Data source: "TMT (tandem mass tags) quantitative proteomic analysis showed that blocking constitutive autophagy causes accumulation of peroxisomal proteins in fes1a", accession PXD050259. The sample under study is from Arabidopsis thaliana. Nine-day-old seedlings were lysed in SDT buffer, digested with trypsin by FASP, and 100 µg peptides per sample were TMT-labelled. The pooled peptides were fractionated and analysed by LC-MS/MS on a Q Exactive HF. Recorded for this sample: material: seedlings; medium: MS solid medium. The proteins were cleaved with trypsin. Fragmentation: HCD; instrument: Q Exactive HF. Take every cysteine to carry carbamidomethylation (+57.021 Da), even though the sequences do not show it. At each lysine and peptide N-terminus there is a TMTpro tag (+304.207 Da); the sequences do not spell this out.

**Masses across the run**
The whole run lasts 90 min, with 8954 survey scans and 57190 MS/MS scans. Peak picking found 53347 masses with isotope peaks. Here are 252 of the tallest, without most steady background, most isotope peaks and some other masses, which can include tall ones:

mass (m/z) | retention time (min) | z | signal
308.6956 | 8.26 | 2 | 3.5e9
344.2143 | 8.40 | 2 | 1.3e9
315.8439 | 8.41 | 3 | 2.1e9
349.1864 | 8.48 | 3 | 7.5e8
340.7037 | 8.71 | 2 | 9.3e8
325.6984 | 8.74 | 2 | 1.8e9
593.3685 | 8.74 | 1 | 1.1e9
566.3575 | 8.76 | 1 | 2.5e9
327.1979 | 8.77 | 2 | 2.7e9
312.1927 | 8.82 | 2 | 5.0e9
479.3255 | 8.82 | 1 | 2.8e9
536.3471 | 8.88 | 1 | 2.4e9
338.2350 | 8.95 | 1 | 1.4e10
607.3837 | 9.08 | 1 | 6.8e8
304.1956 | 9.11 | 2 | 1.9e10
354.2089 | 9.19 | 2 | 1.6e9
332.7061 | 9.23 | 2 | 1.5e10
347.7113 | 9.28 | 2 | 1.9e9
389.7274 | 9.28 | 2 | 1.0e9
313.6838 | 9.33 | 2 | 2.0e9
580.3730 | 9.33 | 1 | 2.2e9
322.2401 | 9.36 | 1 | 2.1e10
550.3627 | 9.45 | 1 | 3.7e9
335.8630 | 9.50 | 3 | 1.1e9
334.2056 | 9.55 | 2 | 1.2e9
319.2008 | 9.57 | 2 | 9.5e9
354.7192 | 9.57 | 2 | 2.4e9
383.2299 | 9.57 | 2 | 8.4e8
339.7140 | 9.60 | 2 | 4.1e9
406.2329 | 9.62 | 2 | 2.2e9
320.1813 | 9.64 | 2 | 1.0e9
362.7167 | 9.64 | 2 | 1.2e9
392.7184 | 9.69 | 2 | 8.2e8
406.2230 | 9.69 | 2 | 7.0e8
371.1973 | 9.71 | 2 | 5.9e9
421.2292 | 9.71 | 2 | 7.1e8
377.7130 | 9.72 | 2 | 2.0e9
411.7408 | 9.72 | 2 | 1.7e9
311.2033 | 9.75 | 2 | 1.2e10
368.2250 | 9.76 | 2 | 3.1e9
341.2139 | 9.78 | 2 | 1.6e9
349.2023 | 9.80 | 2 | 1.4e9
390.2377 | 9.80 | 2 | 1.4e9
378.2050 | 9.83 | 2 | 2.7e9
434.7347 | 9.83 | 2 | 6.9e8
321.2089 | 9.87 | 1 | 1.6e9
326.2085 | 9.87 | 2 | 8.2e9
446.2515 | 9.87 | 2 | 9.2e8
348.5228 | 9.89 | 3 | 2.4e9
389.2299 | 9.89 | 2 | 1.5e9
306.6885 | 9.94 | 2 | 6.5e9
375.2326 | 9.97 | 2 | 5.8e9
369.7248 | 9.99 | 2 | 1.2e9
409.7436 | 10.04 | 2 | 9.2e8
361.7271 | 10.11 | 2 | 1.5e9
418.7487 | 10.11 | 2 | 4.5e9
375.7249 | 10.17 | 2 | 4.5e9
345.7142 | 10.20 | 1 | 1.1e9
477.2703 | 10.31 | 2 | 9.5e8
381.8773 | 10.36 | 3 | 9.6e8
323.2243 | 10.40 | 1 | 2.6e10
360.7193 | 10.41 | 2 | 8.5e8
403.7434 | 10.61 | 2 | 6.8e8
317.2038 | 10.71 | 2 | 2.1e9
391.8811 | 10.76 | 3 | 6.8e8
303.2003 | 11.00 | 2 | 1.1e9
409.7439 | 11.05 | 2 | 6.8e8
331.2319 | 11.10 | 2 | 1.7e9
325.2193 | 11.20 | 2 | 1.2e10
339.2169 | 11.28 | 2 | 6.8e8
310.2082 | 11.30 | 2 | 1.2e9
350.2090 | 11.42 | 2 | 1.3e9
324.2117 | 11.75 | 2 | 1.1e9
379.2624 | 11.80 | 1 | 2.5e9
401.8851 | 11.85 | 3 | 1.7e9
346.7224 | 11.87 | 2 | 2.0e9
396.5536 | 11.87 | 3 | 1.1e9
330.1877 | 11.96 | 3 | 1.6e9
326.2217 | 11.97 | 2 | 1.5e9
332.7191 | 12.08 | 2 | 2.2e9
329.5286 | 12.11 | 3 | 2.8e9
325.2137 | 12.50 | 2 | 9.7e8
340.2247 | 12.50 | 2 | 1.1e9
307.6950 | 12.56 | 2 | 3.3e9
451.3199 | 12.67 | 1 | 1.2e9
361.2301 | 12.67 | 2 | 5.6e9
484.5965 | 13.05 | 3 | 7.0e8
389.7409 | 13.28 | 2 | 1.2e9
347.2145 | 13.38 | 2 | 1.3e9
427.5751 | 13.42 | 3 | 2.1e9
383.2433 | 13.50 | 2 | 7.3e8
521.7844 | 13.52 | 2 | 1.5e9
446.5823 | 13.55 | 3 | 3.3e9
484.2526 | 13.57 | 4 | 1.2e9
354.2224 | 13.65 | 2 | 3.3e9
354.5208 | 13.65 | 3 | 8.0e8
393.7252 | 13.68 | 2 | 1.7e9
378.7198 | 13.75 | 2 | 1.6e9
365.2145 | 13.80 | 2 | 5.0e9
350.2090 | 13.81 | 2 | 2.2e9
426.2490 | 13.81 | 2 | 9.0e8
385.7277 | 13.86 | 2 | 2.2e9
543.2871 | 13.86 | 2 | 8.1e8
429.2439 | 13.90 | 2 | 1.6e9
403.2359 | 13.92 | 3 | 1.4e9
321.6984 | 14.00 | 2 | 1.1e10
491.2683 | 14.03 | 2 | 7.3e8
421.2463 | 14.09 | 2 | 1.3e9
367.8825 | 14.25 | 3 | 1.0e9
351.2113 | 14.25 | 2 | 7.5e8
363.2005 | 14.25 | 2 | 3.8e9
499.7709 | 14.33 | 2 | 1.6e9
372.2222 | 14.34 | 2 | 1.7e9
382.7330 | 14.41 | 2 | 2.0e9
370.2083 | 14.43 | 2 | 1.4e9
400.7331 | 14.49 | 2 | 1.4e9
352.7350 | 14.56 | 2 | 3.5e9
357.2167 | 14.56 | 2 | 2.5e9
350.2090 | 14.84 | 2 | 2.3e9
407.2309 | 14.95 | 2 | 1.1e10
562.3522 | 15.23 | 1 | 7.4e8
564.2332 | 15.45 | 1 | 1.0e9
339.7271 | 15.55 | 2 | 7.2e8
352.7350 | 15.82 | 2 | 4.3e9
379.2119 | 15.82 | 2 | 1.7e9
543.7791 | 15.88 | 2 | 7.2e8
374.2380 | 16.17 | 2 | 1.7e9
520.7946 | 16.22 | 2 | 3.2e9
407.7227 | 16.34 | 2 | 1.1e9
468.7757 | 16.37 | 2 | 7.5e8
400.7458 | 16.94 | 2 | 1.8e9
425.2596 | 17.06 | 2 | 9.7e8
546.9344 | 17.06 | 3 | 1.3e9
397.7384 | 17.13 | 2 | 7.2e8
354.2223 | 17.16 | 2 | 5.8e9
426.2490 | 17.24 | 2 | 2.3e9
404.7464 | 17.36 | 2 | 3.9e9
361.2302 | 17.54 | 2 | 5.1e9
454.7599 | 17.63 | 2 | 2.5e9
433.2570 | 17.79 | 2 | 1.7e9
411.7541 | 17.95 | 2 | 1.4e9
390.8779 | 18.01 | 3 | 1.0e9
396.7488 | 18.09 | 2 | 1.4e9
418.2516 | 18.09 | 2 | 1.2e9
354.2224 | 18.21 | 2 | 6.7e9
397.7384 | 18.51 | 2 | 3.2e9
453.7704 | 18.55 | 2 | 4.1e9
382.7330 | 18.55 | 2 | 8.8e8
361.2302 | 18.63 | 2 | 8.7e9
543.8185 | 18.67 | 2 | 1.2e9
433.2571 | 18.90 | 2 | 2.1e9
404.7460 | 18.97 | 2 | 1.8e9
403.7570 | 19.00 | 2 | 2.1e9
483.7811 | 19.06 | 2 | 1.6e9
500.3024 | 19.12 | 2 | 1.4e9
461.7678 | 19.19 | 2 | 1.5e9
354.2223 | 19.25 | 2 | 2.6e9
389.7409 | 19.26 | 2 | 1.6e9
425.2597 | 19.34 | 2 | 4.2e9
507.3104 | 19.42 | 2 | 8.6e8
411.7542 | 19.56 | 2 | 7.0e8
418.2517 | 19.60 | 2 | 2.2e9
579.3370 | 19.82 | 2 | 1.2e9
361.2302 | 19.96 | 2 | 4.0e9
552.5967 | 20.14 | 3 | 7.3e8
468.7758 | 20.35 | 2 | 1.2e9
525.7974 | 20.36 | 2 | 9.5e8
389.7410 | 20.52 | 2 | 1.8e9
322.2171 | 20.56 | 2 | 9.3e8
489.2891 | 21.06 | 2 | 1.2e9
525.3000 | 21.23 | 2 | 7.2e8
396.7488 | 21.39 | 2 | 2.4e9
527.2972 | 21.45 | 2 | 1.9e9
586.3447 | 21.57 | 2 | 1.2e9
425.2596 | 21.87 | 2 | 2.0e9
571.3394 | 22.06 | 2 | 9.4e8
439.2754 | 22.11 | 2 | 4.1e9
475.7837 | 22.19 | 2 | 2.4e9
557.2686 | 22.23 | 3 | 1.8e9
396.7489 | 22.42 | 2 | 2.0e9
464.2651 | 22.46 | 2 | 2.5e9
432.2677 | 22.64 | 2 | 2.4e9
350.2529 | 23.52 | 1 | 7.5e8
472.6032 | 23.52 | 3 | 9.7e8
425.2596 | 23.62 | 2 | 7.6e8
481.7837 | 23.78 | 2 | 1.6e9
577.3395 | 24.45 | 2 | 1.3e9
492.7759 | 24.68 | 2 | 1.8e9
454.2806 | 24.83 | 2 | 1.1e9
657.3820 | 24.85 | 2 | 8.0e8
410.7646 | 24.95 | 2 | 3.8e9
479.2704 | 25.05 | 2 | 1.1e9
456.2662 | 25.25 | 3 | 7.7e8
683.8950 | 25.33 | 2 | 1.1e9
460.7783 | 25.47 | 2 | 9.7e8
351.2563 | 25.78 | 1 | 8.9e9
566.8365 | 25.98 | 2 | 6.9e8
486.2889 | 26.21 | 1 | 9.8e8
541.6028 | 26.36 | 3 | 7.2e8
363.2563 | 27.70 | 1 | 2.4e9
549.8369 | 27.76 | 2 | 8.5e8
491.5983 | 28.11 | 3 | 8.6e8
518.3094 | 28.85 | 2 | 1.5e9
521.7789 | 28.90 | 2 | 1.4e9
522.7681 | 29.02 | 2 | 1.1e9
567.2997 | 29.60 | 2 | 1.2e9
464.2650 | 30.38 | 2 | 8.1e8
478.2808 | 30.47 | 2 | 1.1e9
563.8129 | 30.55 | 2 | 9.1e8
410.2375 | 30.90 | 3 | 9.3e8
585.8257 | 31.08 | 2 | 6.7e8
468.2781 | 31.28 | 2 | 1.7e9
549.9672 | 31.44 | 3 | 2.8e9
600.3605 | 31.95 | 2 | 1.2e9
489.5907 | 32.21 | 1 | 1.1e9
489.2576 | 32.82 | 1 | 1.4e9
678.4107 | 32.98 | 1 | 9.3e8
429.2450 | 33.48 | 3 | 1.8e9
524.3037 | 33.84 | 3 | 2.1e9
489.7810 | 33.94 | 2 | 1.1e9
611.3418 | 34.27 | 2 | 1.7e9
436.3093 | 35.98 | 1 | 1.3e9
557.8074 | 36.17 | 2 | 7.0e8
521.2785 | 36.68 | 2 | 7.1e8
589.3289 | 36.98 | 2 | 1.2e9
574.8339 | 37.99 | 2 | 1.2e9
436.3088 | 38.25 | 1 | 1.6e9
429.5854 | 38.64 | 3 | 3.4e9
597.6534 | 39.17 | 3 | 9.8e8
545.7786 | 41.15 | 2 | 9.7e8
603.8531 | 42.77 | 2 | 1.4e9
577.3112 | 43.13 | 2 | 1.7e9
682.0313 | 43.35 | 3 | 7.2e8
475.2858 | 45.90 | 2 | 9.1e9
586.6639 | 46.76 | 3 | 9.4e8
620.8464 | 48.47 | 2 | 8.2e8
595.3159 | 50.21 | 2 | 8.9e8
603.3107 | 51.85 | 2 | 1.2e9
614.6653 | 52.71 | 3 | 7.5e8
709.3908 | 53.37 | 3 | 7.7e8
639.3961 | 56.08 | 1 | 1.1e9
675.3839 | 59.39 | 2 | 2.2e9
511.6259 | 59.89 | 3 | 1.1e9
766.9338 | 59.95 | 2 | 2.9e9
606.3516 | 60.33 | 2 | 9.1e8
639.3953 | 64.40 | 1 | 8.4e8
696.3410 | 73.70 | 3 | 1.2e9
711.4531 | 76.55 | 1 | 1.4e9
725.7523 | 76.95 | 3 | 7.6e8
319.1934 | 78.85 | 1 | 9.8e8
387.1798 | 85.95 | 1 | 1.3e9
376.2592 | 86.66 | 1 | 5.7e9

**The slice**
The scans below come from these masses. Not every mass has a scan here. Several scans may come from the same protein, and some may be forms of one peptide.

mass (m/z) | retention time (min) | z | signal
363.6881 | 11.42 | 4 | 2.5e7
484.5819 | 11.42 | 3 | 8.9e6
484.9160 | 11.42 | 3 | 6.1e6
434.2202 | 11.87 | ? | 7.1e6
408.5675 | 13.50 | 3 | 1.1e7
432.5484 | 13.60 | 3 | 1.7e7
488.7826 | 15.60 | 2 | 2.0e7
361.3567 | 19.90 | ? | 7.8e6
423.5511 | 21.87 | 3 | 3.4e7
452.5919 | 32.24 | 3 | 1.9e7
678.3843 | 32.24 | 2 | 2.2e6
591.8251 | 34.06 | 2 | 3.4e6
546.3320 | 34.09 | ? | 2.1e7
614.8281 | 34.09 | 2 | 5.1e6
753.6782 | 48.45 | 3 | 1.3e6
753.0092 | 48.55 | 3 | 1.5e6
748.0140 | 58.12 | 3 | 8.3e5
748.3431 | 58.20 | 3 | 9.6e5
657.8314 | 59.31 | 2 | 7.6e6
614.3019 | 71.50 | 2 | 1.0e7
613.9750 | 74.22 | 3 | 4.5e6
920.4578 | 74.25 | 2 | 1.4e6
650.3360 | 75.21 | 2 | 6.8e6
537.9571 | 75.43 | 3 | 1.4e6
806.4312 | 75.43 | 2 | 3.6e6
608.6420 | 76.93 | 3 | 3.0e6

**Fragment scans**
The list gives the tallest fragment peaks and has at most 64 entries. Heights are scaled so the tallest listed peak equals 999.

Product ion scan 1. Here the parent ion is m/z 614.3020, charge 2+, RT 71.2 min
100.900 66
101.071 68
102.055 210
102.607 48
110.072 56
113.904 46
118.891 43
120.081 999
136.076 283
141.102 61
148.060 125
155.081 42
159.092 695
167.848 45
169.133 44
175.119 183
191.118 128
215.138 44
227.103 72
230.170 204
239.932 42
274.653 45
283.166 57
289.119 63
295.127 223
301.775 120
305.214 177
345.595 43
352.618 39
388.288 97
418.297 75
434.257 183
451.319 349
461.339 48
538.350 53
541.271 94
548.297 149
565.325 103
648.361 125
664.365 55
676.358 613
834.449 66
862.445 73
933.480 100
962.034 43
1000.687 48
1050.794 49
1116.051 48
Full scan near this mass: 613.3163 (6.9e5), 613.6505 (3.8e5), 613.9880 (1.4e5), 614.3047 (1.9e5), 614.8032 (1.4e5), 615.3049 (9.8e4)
Annotated peaks:
101.071: imm Q
102.055: imm E
120.081: imm F
148.060: y1
159.092: imm W
295.127: y2
305.214: intact tag
434.257: b1
548.297: b2
648.361: a3
676.358: b3
862.445: b4
933.480: b5
Top candidate: ENQWAFE - high, 98%
From: SKP1-like protein 1A (SKP1A, Q39255) (or a close relative)

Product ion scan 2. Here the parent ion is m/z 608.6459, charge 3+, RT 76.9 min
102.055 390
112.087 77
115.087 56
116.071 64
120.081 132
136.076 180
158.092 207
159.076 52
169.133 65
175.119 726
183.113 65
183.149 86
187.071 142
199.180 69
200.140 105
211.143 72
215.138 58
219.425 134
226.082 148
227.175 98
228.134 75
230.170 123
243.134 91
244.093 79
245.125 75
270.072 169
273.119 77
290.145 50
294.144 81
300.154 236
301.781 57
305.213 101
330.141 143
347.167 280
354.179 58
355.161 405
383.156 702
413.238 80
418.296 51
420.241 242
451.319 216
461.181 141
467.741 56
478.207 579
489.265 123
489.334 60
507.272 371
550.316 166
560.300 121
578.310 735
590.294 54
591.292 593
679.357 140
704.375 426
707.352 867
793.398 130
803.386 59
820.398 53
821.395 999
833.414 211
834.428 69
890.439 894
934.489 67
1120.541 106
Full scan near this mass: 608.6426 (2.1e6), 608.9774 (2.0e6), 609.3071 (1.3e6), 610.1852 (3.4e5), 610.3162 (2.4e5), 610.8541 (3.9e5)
Annotated peaks:
102.055: imm E
112.087: imm R-NH3
158.092: y1-NH3
159.076: internal SA
175.119: y1
187.071: internal GE
199.180: internal LL-CO
200.140: internal NL-CO
215.138: internal EL-CO
226.082: internal EN-H2O
227.175: internal LL
228.134: internal NL
243.134: internal EL
244.093: internal EN
273.119: y2-NH3
290.145: y2
300.154: internal LGE
305.213: intact tag
330.141: y3-NH3
347.167: y3
413.238: internal LGEL
420.241: b1
461.181: y4-NH3
478.207: y4
489.265: b2-H2O
507.272: b2
550.316: a3
560.300: b3-H2O
578.310: b3
591.292: y5
679.357: a4
704.375: y6
707.352: b4
793.398: a5
803.386: b5-H2O
821.395: b5
833.414: y7
890.439: y8
1120.541: b8
Top candidate: DSAENLGELLMGDR - fairly high, 90%
From: Transmembrane 9 superfamily member 11 (TMN11, Q9FYQ8)

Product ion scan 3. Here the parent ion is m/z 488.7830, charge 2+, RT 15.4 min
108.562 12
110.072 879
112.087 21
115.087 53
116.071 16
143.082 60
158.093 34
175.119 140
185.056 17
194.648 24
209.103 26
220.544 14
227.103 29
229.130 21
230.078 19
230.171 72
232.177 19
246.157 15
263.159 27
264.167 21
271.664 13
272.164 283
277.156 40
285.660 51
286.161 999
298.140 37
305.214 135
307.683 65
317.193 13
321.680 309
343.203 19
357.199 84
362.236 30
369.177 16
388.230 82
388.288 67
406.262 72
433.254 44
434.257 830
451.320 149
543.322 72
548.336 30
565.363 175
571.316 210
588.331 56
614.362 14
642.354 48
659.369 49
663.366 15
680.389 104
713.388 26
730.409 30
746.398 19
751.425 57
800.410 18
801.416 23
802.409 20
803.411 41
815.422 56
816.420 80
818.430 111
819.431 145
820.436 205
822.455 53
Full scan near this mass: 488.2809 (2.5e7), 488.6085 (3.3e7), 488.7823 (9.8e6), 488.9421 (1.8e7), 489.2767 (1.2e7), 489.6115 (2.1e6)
Annotated peaks:
112.087: imm R-NH3
158.093: y1-NH3
175.119: y1
229.130: y2-NH3
246.157: y2
305.214: intact tag
317.193: y3
362.236: b1
388.230: y4
588.331: b3
659.369: b4
730.409: b5
Top candidate: GPEAAAR picked at isotope +1 - medium, 65%; anything else - very low, 35%
From: 26S proteasome regulatory subunit 4 homolog A (RPT2A, Q9SZD4) (or a close relative), if the peptide is right

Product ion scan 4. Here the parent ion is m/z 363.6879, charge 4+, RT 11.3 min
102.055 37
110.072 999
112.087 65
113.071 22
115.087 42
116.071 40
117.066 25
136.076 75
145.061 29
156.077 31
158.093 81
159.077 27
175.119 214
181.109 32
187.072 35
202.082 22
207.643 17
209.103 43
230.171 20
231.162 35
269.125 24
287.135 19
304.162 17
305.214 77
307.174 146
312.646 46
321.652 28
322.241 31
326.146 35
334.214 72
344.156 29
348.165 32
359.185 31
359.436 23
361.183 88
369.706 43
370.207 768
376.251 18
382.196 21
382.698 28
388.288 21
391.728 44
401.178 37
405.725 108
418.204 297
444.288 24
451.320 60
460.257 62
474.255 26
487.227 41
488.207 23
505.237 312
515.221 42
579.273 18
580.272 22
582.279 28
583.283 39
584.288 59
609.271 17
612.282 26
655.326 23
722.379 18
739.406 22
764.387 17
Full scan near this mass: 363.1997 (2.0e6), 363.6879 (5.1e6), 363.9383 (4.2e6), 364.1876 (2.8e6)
Annotated peaks:
102.055: imm E
110.072: imm H
112.087: imm R-NH3
117.066: internal SG-CO
136.076: imm Y
145.061: internal SG
158.093: y1-NH3
159.077: internal DA-CO
175.119: y1
181.109: internal AH-CO
187.072: internal DA
202.082: internal SGG
209.103: internal AH
231.162: b1++
287.135: y2-NH3
304.162: y2
305.214: intact tag
312.646: y6-H2O++
321.652: y6++
344.156: y3-NH3
348.165: y7-H2O++
359.185: prec-H2O++++
359.436: prec-H2O++++ M+1
361.183: y3
370.207: b3++
401.178: y4-NH3
405.725: b4++
418.204: y4
474.255: b5++
487.227: y5-H2O
488.207: y5-NH3
505.237: y5
722.379: b3-NH3
739.406: b3
Top candidate: RYDAHSGGER - high, 99%
From: 26S proteasome regulatory subunit 4 homolog A (RPT2A, Q9SZD4)

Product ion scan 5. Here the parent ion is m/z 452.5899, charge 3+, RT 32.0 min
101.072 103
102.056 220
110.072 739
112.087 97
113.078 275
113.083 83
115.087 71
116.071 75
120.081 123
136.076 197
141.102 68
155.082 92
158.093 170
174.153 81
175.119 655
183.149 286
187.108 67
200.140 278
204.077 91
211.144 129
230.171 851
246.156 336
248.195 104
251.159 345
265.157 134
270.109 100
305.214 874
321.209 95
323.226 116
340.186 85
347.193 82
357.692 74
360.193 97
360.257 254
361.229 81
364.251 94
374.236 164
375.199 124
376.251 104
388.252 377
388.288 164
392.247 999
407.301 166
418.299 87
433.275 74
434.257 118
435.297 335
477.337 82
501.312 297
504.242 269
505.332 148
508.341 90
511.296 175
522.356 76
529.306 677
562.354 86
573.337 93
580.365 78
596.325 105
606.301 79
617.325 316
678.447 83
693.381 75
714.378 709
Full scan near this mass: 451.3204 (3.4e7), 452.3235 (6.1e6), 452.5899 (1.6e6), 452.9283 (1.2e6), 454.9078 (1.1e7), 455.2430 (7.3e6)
Annotated peaks:
102.056: imm E
110.072: imm H
112.087: imm R-NH3
158.093: y1-NH3
175.119: y1
183.149: internal IP-CO
211.144: internal IP
246.156: y2
265.157: b2++
305.214: intact tag
340.186: internal PLE
357.692: y6++
364.251: a1
375.199: y3
392.247: b1
501.312: a2
504.242: y4
511.296: b2-H2O
529.306: b2
617.325: y5
714.378: y6
Top candidate: SHIPLEEAR - high, 99%
From: NADP-dependent malic enzyme 4, chloroplastic (NADP-ME4, Q9CA83)

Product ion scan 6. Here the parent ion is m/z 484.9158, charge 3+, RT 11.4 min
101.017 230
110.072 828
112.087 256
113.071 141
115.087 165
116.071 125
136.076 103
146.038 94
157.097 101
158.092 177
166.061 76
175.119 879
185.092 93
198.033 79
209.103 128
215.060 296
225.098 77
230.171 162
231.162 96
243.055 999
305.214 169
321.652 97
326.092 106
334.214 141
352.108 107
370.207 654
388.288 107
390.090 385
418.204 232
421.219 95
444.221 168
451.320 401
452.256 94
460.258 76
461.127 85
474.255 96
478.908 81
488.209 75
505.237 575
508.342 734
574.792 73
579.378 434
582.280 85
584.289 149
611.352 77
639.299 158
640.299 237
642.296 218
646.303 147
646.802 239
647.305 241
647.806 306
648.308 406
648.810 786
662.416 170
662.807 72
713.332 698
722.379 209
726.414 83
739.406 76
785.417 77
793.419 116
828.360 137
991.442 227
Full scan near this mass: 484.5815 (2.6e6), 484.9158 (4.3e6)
Annotated peaks:
110.072: imm H
112.087: imm R-NH3
136.076: imm Y
158.092: y1-NH3
175.119: y1
231.162: b1++
305.214: intact tag
321.652: y6++
370.207: b3++
418.204: y4
474.255: b5++
478.908: prec-NH3+++
488.209: y5-NH3
505.237: y5
574.792: b8++
642.296: y6
713.332: y7
722.379: b3-NH3
739.406: b3
793.419: b4-NH3
828.360: y8
Top candidate: RYDAHSGGER picked at isotope +1 - high, 99%
From: 26S proteasome regulatory subunit 4 homolog A (RPT2A, Q9SZD4)

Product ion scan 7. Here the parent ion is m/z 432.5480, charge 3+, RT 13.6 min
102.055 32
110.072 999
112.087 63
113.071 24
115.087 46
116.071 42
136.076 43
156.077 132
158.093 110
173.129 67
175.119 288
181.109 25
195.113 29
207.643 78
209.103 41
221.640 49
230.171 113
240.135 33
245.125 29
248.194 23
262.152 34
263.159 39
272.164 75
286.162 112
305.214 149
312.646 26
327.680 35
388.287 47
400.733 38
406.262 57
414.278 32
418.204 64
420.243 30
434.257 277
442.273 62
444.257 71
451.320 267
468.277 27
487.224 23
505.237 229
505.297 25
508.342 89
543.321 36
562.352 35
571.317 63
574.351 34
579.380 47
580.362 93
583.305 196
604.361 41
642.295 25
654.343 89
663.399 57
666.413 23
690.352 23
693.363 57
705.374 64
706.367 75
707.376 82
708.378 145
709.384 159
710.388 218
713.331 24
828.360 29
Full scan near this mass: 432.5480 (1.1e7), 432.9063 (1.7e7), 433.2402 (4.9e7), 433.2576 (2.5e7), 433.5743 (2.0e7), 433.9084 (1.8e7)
Relative to scan 4, this peptide measures about 156.10 Da lighter. Shared peaks include that scan's y1, y4 and y5. Moved by the same mass: that scan's b3 to 583.305 (b2 here).
Annotated peaks:
102.055: imm E
110.072: imm H
112.087: imm R-NH3
136.076: imm Y
158.093: y1-NH3
175.119: y1
305.214: intact tag
312.646: y6-H2O++
418.204: y4
468.277: b1
487.224: y5-H2O
505.237: y5
583.305: b2
642.295: y6
654.343: b3
713.331: y7
828.360: y8
Top candidate: YDAHSGGER - high, 99%
From: 26S proteasome regulatory subunit 4 homolog A (RPT2A, Q9SZD4)

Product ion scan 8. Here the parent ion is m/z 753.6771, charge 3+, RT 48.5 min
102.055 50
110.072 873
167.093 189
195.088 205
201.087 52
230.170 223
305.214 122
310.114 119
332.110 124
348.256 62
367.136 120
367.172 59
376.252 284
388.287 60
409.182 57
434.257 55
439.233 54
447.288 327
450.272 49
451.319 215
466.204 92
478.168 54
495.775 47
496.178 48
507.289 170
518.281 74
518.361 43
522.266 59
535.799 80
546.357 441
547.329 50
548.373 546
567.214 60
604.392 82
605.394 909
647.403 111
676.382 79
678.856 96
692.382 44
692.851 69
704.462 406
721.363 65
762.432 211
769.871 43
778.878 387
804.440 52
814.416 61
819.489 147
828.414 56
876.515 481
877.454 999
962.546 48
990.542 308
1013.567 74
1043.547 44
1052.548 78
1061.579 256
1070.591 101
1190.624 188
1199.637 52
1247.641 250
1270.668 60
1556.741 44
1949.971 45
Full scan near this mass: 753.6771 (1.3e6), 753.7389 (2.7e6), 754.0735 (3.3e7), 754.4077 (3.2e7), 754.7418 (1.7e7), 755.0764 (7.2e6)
Annotated peaks:
102.055: imm E
305.214: intact tag
434.257: b1
522.266: y4
676.382: b3
804.440: b4
Top candidate: ELEQCAESSM[Oxidation]YSPSYR picked at isotope +2 - very low, 35%; anything else - medium, 65%
From: NADP-dependent malic enzyme 4, chloroplastic (NADP-ME4, Q9CA83), if the peptide is right

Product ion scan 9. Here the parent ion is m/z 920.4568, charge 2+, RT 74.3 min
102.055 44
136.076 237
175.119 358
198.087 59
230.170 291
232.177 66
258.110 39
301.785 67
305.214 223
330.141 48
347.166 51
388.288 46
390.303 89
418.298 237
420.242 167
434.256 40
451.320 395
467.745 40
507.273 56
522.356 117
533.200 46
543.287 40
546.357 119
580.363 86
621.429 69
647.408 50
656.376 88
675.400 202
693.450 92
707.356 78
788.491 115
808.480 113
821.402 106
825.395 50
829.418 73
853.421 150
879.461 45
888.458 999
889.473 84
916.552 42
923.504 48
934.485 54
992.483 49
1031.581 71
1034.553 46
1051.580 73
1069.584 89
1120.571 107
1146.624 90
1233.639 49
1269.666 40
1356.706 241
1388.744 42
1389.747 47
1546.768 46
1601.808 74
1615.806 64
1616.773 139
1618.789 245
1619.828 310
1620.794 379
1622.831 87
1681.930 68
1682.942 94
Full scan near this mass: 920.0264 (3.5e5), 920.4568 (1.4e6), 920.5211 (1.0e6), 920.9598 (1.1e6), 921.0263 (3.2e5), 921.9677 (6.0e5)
Against scan 2, this peptide measures about 15.98 Da heavier. Recurring here: scan 2's b1, b2, b4, b5, y1 and y3.
Annotated peaks:
102.055: imm E
175.119: y1
305.214: intact tag
330.141: y3-NH3
347.166: y3
420.242: b1
507.273: b2
543.287: y5-CH4SO
656.376: y6-CH4SO
707.356: b4
821.402: b5
888.458: prec-CH4SO++
934.485: b6
1233.639: b9
1601.808: b13-CH4SO
Top candidate: DSAENLGELLM[Oxidation]GDR - fairly high, 90%
From: Transmembrane 9 superfamily member 11 (TMN11, Q9FYQ8)
Likely co-fragmented peptide: LQEIQDDLEK, 2+, precursor 920.02. Ions: y1 451.320, b2 546.357, y2 580.363, b3 675.400, y3 693.450, b4 788.491, y4 808.480, y5 923.504

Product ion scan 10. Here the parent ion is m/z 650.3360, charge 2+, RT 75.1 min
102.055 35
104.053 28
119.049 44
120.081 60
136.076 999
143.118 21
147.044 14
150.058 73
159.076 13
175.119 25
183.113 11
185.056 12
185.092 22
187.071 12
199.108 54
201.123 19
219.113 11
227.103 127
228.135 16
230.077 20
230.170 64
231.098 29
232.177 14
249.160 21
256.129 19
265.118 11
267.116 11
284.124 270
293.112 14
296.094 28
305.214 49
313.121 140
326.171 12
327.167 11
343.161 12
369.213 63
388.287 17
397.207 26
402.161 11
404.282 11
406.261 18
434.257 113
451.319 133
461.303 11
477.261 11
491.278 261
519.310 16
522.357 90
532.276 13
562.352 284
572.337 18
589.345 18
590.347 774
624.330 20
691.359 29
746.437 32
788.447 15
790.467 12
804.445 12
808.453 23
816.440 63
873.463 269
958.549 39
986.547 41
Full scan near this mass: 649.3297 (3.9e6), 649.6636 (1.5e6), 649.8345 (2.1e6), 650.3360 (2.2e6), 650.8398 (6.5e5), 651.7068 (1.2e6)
Annotated peaks:
102.055: imm E
104.053: imm M
136.076: imm Y
150.058: y1
159.076: internal EG-CO
187.071: internal EG
199.108: internal PE-CO
227.103: internal PE
284.124: internal PEG
305.214: intact tag
313.121: y2
326.171: internal VPE
397.207: internal PEGL
406.261: a1
434.257: b1
491.278: b2
562.352: a3
572.337: b3-H2O
590.347: b3
788.447: a5
816.440: b5
873.463: b6
958.549: a7
986.547: b7
Top candidate: EGVPEGLYM picked at isotope +1 - high, 99%
From: 26S proteasome regulatory subunit 4 homolog A (RPT2A, Q9SZD4) (or a close relative)

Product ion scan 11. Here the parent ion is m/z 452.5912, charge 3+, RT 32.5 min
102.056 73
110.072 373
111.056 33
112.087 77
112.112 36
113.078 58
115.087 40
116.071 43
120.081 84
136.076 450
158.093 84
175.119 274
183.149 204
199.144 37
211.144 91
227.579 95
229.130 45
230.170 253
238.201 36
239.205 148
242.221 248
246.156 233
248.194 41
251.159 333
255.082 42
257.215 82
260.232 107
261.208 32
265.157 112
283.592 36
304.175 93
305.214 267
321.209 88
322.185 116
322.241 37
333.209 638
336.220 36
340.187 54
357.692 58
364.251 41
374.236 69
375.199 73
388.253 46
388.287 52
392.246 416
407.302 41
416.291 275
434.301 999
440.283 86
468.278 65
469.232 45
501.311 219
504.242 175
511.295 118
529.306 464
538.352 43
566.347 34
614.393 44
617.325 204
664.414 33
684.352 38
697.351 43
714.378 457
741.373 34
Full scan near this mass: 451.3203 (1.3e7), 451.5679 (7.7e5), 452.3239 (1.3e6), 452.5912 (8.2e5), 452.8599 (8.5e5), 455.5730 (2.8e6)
Same precursor as scan 5. Recurring here: that scan's b2++, y1, y2, y3, y4, y5, y6 and y6++.
Annotated peaks:
102.056: imm E
110.072: imm H
112.087: imm R-NH3
158.093: y1-NH3
175.119: y1
229.130: y2-NH3
246.156: y2
265.157: b2++
305.214: intact tag
340.187: internal PLE
357.692: y6++
364.251: a1
375.199: y3
392.246: b1
469.232: internal PLEE
501.311: a2
504.242: y4
511.295: b2-H2O
529.306: b2
614.393: a3
617.325: y5
697.351: y6-NH3
714.378: y6
Top candidate: SHIPLEEAR - high, 99%
From: NADP-dependent malic enzyme 4, chloroplastic (NADP-ME4, Q9CA83)

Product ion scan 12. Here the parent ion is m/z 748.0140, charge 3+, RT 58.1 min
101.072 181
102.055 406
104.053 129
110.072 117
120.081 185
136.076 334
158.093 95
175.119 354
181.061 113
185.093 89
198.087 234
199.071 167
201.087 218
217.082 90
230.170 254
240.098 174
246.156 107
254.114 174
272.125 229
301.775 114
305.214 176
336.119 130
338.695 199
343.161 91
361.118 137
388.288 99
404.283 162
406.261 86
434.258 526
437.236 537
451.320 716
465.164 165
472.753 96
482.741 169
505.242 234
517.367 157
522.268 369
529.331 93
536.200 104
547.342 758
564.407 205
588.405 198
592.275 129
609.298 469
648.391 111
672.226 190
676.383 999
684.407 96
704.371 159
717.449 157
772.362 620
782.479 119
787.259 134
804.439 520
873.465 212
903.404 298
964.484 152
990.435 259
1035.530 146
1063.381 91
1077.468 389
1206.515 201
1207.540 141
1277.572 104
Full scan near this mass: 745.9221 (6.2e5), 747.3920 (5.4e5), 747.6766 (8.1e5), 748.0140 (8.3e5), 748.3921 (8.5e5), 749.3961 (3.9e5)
Annotated peaks:
101.072: imm Q
102.055: imm E
104.053: imm M
136.076: imm Y
158.093: y1-NH3
175.119: y1
185.093: internal SP
199.071: internal ES-H2O
201.087: internal AE
217.082: internal ES
254.114: internal SPS-H2O
272.125: internal SPS
305.214: intact tag
361.118: internal CAE
406.261: a1
434.258: b1
505.242: y4-NH3
522.268: y4
529.331: b2-H2O
547.342: b2
592.275: y5-NH3
609.298: y5
648.391: a3
676.383: b3
772.362: y6
804.439: b4
903.404: y7
990.435: y8
1077.468: y9
1206.515: y10
Top candidate: ELEQCAESSMYSPSYR picked at isotope +1 - high, 99%
From: NADP-dependent malic enzyme 4, chloroplastic (NADP-ME4, Q9CA83)

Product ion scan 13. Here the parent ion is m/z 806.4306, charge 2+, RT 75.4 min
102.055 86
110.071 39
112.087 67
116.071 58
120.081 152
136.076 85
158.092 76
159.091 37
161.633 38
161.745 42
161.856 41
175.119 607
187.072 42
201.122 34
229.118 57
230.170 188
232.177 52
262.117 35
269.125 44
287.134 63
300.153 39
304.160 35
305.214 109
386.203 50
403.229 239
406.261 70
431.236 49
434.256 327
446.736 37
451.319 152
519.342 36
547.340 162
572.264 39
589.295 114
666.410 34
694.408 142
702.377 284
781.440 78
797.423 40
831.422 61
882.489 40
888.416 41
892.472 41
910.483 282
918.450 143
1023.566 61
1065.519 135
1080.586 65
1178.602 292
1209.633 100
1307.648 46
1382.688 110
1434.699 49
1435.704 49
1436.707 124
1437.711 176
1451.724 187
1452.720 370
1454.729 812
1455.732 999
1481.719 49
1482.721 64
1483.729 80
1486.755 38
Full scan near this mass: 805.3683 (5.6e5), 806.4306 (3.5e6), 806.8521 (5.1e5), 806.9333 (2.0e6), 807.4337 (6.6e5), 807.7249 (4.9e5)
Annotated peaks:
102.055: imm E
112.087: imm R-NH3
120.081: imm F
158.092: y1-NH3
175.119: y1
187.072: internal GE
201.122: internal EV-CO
229.118: internal EV
287.134: y2-NH3
300.153: internal EIG
304.160: y2
305.214: intact tag
386.203: y3-NH3
403.229: y3
406.261: a1
434.256: b1
519.342: a2
547.340: b2
572.264: y5-NH3
589.295: y5
666.410: a3
694.408: b3
702.377: y6
781.440: b4
797.423: prec-H2O++
831.422: y7
882.489: a5
892.472: b5-H2O
910.483: b5
918.450: y8
1023.566: b6
1065.519: y9
1080.586: b7
1178.602: y10
1209.633: b8
Top candidate: ELFSEIGEVER - high, 99%
From: THO complex subunit 4D (ALY4, Q6NQ72)

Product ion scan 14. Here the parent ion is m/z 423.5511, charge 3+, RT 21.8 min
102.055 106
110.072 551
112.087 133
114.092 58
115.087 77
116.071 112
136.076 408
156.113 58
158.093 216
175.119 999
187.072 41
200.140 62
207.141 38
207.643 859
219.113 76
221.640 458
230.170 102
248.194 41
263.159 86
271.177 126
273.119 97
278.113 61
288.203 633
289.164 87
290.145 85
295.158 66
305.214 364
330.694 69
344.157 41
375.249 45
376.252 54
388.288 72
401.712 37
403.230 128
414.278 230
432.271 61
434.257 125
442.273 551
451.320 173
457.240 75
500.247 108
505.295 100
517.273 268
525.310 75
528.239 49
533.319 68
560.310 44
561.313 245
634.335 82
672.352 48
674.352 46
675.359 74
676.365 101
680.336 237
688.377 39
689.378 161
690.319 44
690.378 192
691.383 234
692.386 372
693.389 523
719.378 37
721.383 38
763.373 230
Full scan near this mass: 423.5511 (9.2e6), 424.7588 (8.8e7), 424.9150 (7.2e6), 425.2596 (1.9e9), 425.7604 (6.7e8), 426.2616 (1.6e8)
Annotated peaks:
110.072: imm H
112.087: imm R-NH3
136.076: imm Y
158.093: y1-NH3
175.119: y1
221.640: b1++
273.119: y2-NH3
278.113: internal YN
290.145: y2
295.158: b2++
305.214: intact tag
403.230: y3
414.278: a1
442.273: b1
500.247: y4-NH3
517.273: y4
525.310: b2-CH4SO
561.313: a2
680.336: y5
688.377: b3-CH4SO
763.373: y6-CH4SO
Top candidate: HM[Oxidation]YNLDR - high, 99%
From: SLL1 protein (AXX17_At1g66160, A0A178WMI2)

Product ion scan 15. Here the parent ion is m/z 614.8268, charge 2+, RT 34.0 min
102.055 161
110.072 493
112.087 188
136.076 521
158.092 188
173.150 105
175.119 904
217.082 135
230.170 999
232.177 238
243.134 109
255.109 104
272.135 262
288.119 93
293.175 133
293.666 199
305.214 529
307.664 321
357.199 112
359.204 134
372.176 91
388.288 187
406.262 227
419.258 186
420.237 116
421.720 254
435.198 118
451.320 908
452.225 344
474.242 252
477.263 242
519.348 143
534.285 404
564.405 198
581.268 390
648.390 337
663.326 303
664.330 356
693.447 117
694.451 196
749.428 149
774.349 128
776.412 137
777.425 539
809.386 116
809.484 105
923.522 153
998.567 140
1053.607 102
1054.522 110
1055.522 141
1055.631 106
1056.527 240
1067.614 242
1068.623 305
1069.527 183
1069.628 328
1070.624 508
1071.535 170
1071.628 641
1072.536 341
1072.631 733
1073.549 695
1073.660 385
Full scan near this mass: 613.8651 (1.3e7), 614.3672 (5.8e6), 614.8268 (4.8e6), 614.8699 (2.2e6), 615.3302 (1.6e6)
Annotated peaks:
102.055: imm E
112.087: imm R-NH3
136.076: imm Y
158.092: y1-NH3
175.119: y1
272.135: y2-NH3
305.214: intact tag
372.176: internal LEE
406.262: b1
435.198: y3-NH3
452.225: y3
519.348: b2
581.268: y4
648.390: b3
777.425: b4
Top candidate: TLEEYNR - high, 98%
From: OBP32pep, putative (DUF220) (JASSY, F4I5G3)

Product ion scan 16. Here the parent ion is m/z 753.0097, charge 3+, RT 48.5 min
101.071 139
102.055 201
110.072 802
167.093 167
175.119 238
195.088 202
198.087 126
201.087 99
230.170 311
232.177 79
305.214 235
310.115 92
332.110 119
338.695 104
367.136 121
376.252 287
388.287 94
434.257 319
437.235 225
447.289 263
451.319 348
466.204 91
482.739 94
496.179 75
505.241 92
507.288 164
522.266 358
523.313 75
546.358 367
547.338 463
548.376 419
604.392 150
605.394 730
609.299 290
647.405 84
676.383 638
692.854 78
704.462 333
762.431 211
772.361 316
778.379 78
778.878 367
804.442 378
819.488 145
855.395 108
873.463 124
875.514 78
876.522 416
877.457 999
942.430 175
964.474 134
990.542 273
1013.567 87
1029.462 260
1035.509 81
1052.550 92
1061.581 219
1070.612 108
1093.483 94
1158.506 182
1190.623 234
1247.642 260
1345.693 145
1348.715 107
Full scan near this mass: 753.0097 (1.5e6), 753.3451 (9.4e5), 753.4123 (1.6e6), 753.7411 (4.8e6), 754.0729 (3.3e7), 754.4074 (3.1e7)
Annotated peaks:
101.071: imm Q
102.055: imm E
175.119: y1
305.214: intact tag
434.257: b1
505.241: y4-NH3
522.266: y4
547.338: b2
609.299: y5
676.383: b3
772.361: y6
804.442: b4
855.395: y7-CH4SO
942.430: y8-CH4SO
964.474: b5
1029.462: y9-CH4SO
1035.509: b6
1158.506: y10-CH4SO
Top candidate: ELEQCAESSM[Oxidation]YSPSYR - high, 99%
From: NADP-dependent malic enzyme 4, chloroplastic (NADP-ME4, Q9CA83)

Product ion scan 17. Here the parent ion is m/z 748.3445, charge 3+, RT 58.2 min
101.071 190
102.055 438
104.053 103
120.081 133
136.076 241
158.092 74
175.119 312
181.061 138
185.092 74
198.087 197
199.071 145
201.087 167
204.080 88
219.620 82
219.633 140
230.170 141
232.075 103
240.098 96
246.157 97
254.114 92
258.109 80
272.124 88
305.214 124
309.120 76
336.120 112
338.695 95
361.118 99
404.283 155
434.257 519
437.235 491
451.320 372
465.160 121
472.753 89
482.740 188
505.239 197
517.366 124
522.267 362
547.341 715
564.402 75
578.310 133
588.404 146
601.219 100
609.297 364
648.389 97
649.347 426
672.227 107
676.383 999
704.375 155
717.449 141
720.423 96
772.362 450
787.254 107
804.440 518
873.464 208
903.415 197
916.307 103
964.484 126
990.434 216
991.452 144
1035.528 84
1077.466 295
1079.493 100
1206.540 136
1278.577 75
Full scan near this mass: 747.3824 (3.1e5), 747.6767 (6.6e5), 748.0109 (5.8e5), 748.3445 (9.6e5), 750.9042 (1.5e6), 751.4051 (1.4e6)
Annotated peaks:
101.071: imm Q
102.055: imm E
104.053: imm M
136.076: imm Y
158.092: y1-NH3
175.119: y1
185.092: internal SP
201.087: internal AE
204.080: internal CA-CO
232.075: internal CA
240.098: internal EQ-H2O
254.114: internal SPS-H2O
258.109: internal EQ
272.124: internal SPS
305.214: intact tag
361.118: internal CAE
434.257: b1
505.239: y4-NH3
522.267: y4
547.341: b2
609.297: y5
648.389: a3
676.383: b3
772.362: y6
804.440: b4
990.434: y8
1077.466: y9
Top candidate: ELEQCAESSMYSPSYR picked at isotope +2 - high, 99%
From: NADP-dependent malic enzyme 4, chloroplastic (NADP-ME4, Q9CA83)

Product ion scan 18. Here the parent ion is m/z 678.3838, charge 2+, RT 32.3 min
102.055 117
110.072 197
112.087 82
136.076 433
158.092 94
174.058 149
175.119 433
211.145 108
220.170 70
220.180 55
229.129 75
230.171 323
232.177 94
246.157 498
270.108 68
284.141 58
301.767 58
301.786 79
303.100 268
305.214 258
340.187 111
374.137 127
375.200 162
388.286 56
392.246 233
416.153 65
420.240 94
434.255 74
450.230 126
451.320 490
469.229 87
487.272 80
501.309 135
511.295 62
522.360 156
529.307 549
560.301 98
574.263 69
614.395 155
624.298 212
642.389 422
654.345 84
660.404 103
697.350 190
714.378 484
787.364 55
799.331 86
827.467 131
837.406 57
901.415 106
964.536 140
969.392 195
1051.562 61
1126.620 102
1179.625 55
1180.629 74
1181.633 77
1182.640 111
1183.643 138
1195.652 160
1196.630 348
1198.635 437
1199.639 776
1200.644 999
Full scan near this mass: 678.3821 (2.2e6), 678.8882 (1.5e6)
The same neutral mass as scan 11, in a different charge state and at about the same time. Shared peaks include that scan's b1, b2, y1, y2, y3 and y6.
Annotated peaks:
102.055: imm E
110.072: imm H
112.087: imm R-NH3
158.092: y1-NH3
175.119: y1
229.129: y2-NH3
246.157: y2
305.214: intact tag
340.187: internal PLE
375.200: y3
392.246: b1
469.229: internal PLEE
501.309: a2
511.295: b2-H2O
529.307: b2
614.395: a3
642.389: b3
697.350: y6-NH3
714.378: y6
827.467: y7
Top candidate: SHIPLEEAR - high, 99%
From: NADP-dependent malic enzyme 4, chloroplastic (NADP-ME4, Q9CA83)

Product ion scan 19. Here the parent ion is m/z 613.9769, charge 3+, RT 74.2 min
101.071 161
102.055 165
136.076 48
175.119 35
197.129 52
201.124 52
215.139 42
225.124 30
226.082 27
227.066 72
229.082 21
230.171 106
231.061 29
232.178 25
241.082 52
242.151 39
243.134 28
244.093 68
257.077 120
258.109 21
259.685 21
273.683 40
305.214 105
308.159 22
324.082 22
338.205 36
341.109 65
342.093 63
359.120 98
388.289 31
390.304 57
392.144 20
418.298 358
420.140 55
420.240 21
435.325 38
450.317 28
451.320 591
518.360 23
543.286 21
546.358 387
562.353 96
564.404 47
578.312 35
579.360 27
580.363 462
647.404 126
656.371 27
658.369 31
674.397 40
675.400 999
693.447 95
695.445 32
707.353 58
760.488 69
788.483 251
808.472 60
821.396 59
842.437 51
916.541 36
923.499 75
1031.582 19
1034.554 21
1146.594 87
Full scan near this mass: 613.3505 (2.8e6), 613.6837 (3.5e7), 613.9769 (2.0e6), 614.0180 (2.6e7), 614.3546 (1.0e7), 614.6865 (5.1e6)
The same neutral mass as scan 9, at another charge and at about the same time. Recurring here: scan 9's b1, b4, b5 and y1.
Annotated peaks:
102.055: imm E
175.119: y1
305.214: intact tag
420.240: b1
543.286: y5-CH4SO
578.312: b3
656.371: y6-CH4SO
707.353: b4
821.396: b5
842.437: y8-CH4SO
Top candidate: DSAENLGELLM[Oxidation]GDR - fairly high, 90%
From: Transmembrane 9 superfamily member 11 (TMN11, Q9FYQ8)
Likely co-fragmented peptide: LQEIQDDLEK, 3+, precursor 613.68. Ions: y1 451.320, b2 546.358, y2 580.363, b3 675.400, y3 693.447, b4 788.483, y4 808.472, b5 916.541, y5 923.499, b7 1146.594

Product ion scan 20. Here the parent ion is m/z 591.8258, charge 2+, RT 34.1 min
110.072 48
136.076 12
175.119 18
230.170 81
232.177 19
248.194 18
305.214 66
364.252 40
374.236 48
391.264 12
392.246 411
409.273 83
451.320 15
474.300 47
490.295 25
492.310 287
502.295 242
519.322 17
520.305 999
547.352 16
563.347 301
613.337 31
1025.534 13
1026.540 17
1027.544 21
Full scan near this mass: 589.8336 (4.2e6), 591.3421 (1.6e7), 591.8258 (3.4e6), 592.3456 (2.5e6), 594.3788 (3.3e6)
Annotated peaks:
136.076: imm Y
175.119: y1
305.214: intact tag
Top candidate: IENSPYR - low, 60%; anything else - low, 40%
From: Transmembrane 9 superfamily member 11 (TMN11, Q9FYQ8), if the peptide is right

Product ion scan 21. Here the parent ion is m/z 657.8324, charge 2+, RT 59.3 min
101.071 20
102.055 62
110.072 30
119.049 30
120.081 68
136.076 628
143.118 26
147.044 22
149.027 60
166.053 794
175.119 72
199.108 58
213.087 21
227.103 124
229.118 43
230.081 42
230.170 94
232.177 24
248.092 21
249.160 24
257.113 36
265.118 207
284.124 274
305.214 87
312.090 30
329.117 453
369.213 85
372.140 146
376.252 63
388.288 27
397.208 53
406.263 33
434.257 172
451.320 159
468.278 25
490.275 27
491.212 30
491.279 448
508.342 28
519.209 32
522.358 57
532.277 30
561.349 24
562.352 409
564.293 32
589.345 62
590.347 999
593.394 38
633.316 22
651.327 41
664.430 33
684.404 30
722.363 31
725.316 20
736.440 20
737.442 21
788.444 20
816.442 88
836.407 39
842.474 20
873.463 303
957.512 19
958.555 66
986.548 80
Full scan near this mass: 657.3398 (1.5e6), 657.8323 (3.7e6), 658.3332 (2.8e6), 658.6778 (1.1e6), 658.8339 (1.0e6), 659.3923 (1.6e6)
Annotated peaks:
102.055: imm E
136.076: imm Y
166.053: y1
199.108: internal PE-CO
227.103: internal PE
265.118: y2-CH4SO
284.124: internal PEG
305.214: intact tag
329.117: y2
397.208: internal PEGL
406.263: a1
434.257: b1
491.279: b2
562.352: a3
590.347: b3
725.316: y6
788.444: a5
816.442: b5
873.463: b6
958.555: a7
986.548: b7
Top candidate: EGVPEGLYM[Oxidation] - high, 99%
From: 26S proteasome regulatory subunit 4 homolog A (RPT2A, Q9SZD4) (or a close relative)
Likely co-fragmented peptide: GSDSANLDSAAEIM[Oxidation]IR, 3+, precursor 657.33. Ions: y1 175.119, b3 564.293, b4 651.327, b5 722.363, b6 836.407

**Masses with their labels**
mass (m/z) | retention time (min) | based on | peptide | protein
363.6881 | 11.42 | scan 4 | RYDAHSGGER | RPT2A
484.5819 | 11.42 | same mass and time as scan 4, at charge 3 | RYDAHSGGER | RPT2A
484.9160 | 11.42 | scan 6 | RYDAHSGGER picked at isotope +1 | RPT2A
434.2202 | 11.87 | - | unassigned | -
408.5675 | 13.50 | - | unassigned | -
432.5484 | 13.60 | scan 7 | YDAHSGGER | RPT2A
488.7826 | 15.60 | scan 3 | GPEAAAR picked at isotope +1 (uncertain) | RPT2A (or a close relative), if the peptide is right
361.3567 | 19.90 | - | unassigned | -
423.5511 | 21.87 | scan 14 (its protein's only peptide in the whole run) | HM[Oxidation]YNLDR | SLL1 protein (A0A178WMI2) (rests on one peptide)
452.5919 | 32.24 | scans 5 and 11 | SHIPLEEAR | NADP-ME4
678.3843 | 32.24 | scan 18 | SHIPLEEAR | NADP-ME4
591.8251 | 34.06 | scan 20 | IENSPYR (uncertain) | TMN11, if the peptide is right
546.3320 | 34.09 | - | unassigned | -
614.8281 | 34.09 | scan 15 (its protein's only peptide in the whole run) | TLEEYNR | JASSY (rests on one peptide)
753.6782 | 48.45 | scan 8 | ELEQCAESSM[Oxidation]YSPSYR picked at isotope +2 (only a guess) | NADP-ME4, if the peptide is right
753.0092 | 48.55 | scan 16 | ELEQCAESSM[Oxidation]YSPSYR | NADP-ME4
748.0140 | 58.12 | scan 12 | ELEQCAESSMYSPSYR picked at isotope +1 | NADP-ME4
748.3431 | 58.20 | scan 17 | ELEQCAESSMYSPSYR picked at isotope +2 | NADP-ME4
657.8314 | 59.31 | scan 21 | EGVPEGLYM[Oxidation] | RPT2A (or a close relative)
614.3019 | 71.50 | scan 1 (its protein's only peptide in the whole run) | ENQWAFE | SKP1A (or a close relative) (rests on one peptide)
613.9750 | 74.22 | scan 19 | DSAENLGELLM[Oxidation]GDR | TMN11
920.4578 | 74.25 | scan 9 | DSAENLGELLM[Oxidation]GDR | TMN11
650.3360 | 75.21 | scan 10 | EGVPEGLYM picked at isotope +1 | RPT2A (or a close relative)
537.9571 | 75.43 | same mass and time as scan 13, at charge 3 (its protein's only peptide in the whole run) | ELFSEIGEVER | ALY4 (rests on one peptide)
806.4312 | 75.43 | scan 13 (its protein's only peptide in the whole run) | ELFSEIGEVER | ALY4 (rests on one peptide)
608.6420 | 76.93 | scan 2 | DSAENLGELLMGDR | TMN11

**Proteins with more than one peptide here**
- Scans 4, 6, 7, 10 and 21: 3 peptides of 26S proteasome regulatory subunit 4 homolog A (RPT2A, Q9SZD4). These scans cover residues 297-306 and 435-443 of its 443 residues. 1 of the peptides could also come from a close relative. Scan 3 may belong here too.
- Scans 5, 11, 12, 16, 17 and 18: 2 peptides of NADP-dependent malic enzyme 4, chloroplastic (NADP-ME4, Q9CA83). These scans cover residues 413-421 and 628-643 of its 646 residues. Scan 8 may belong here too.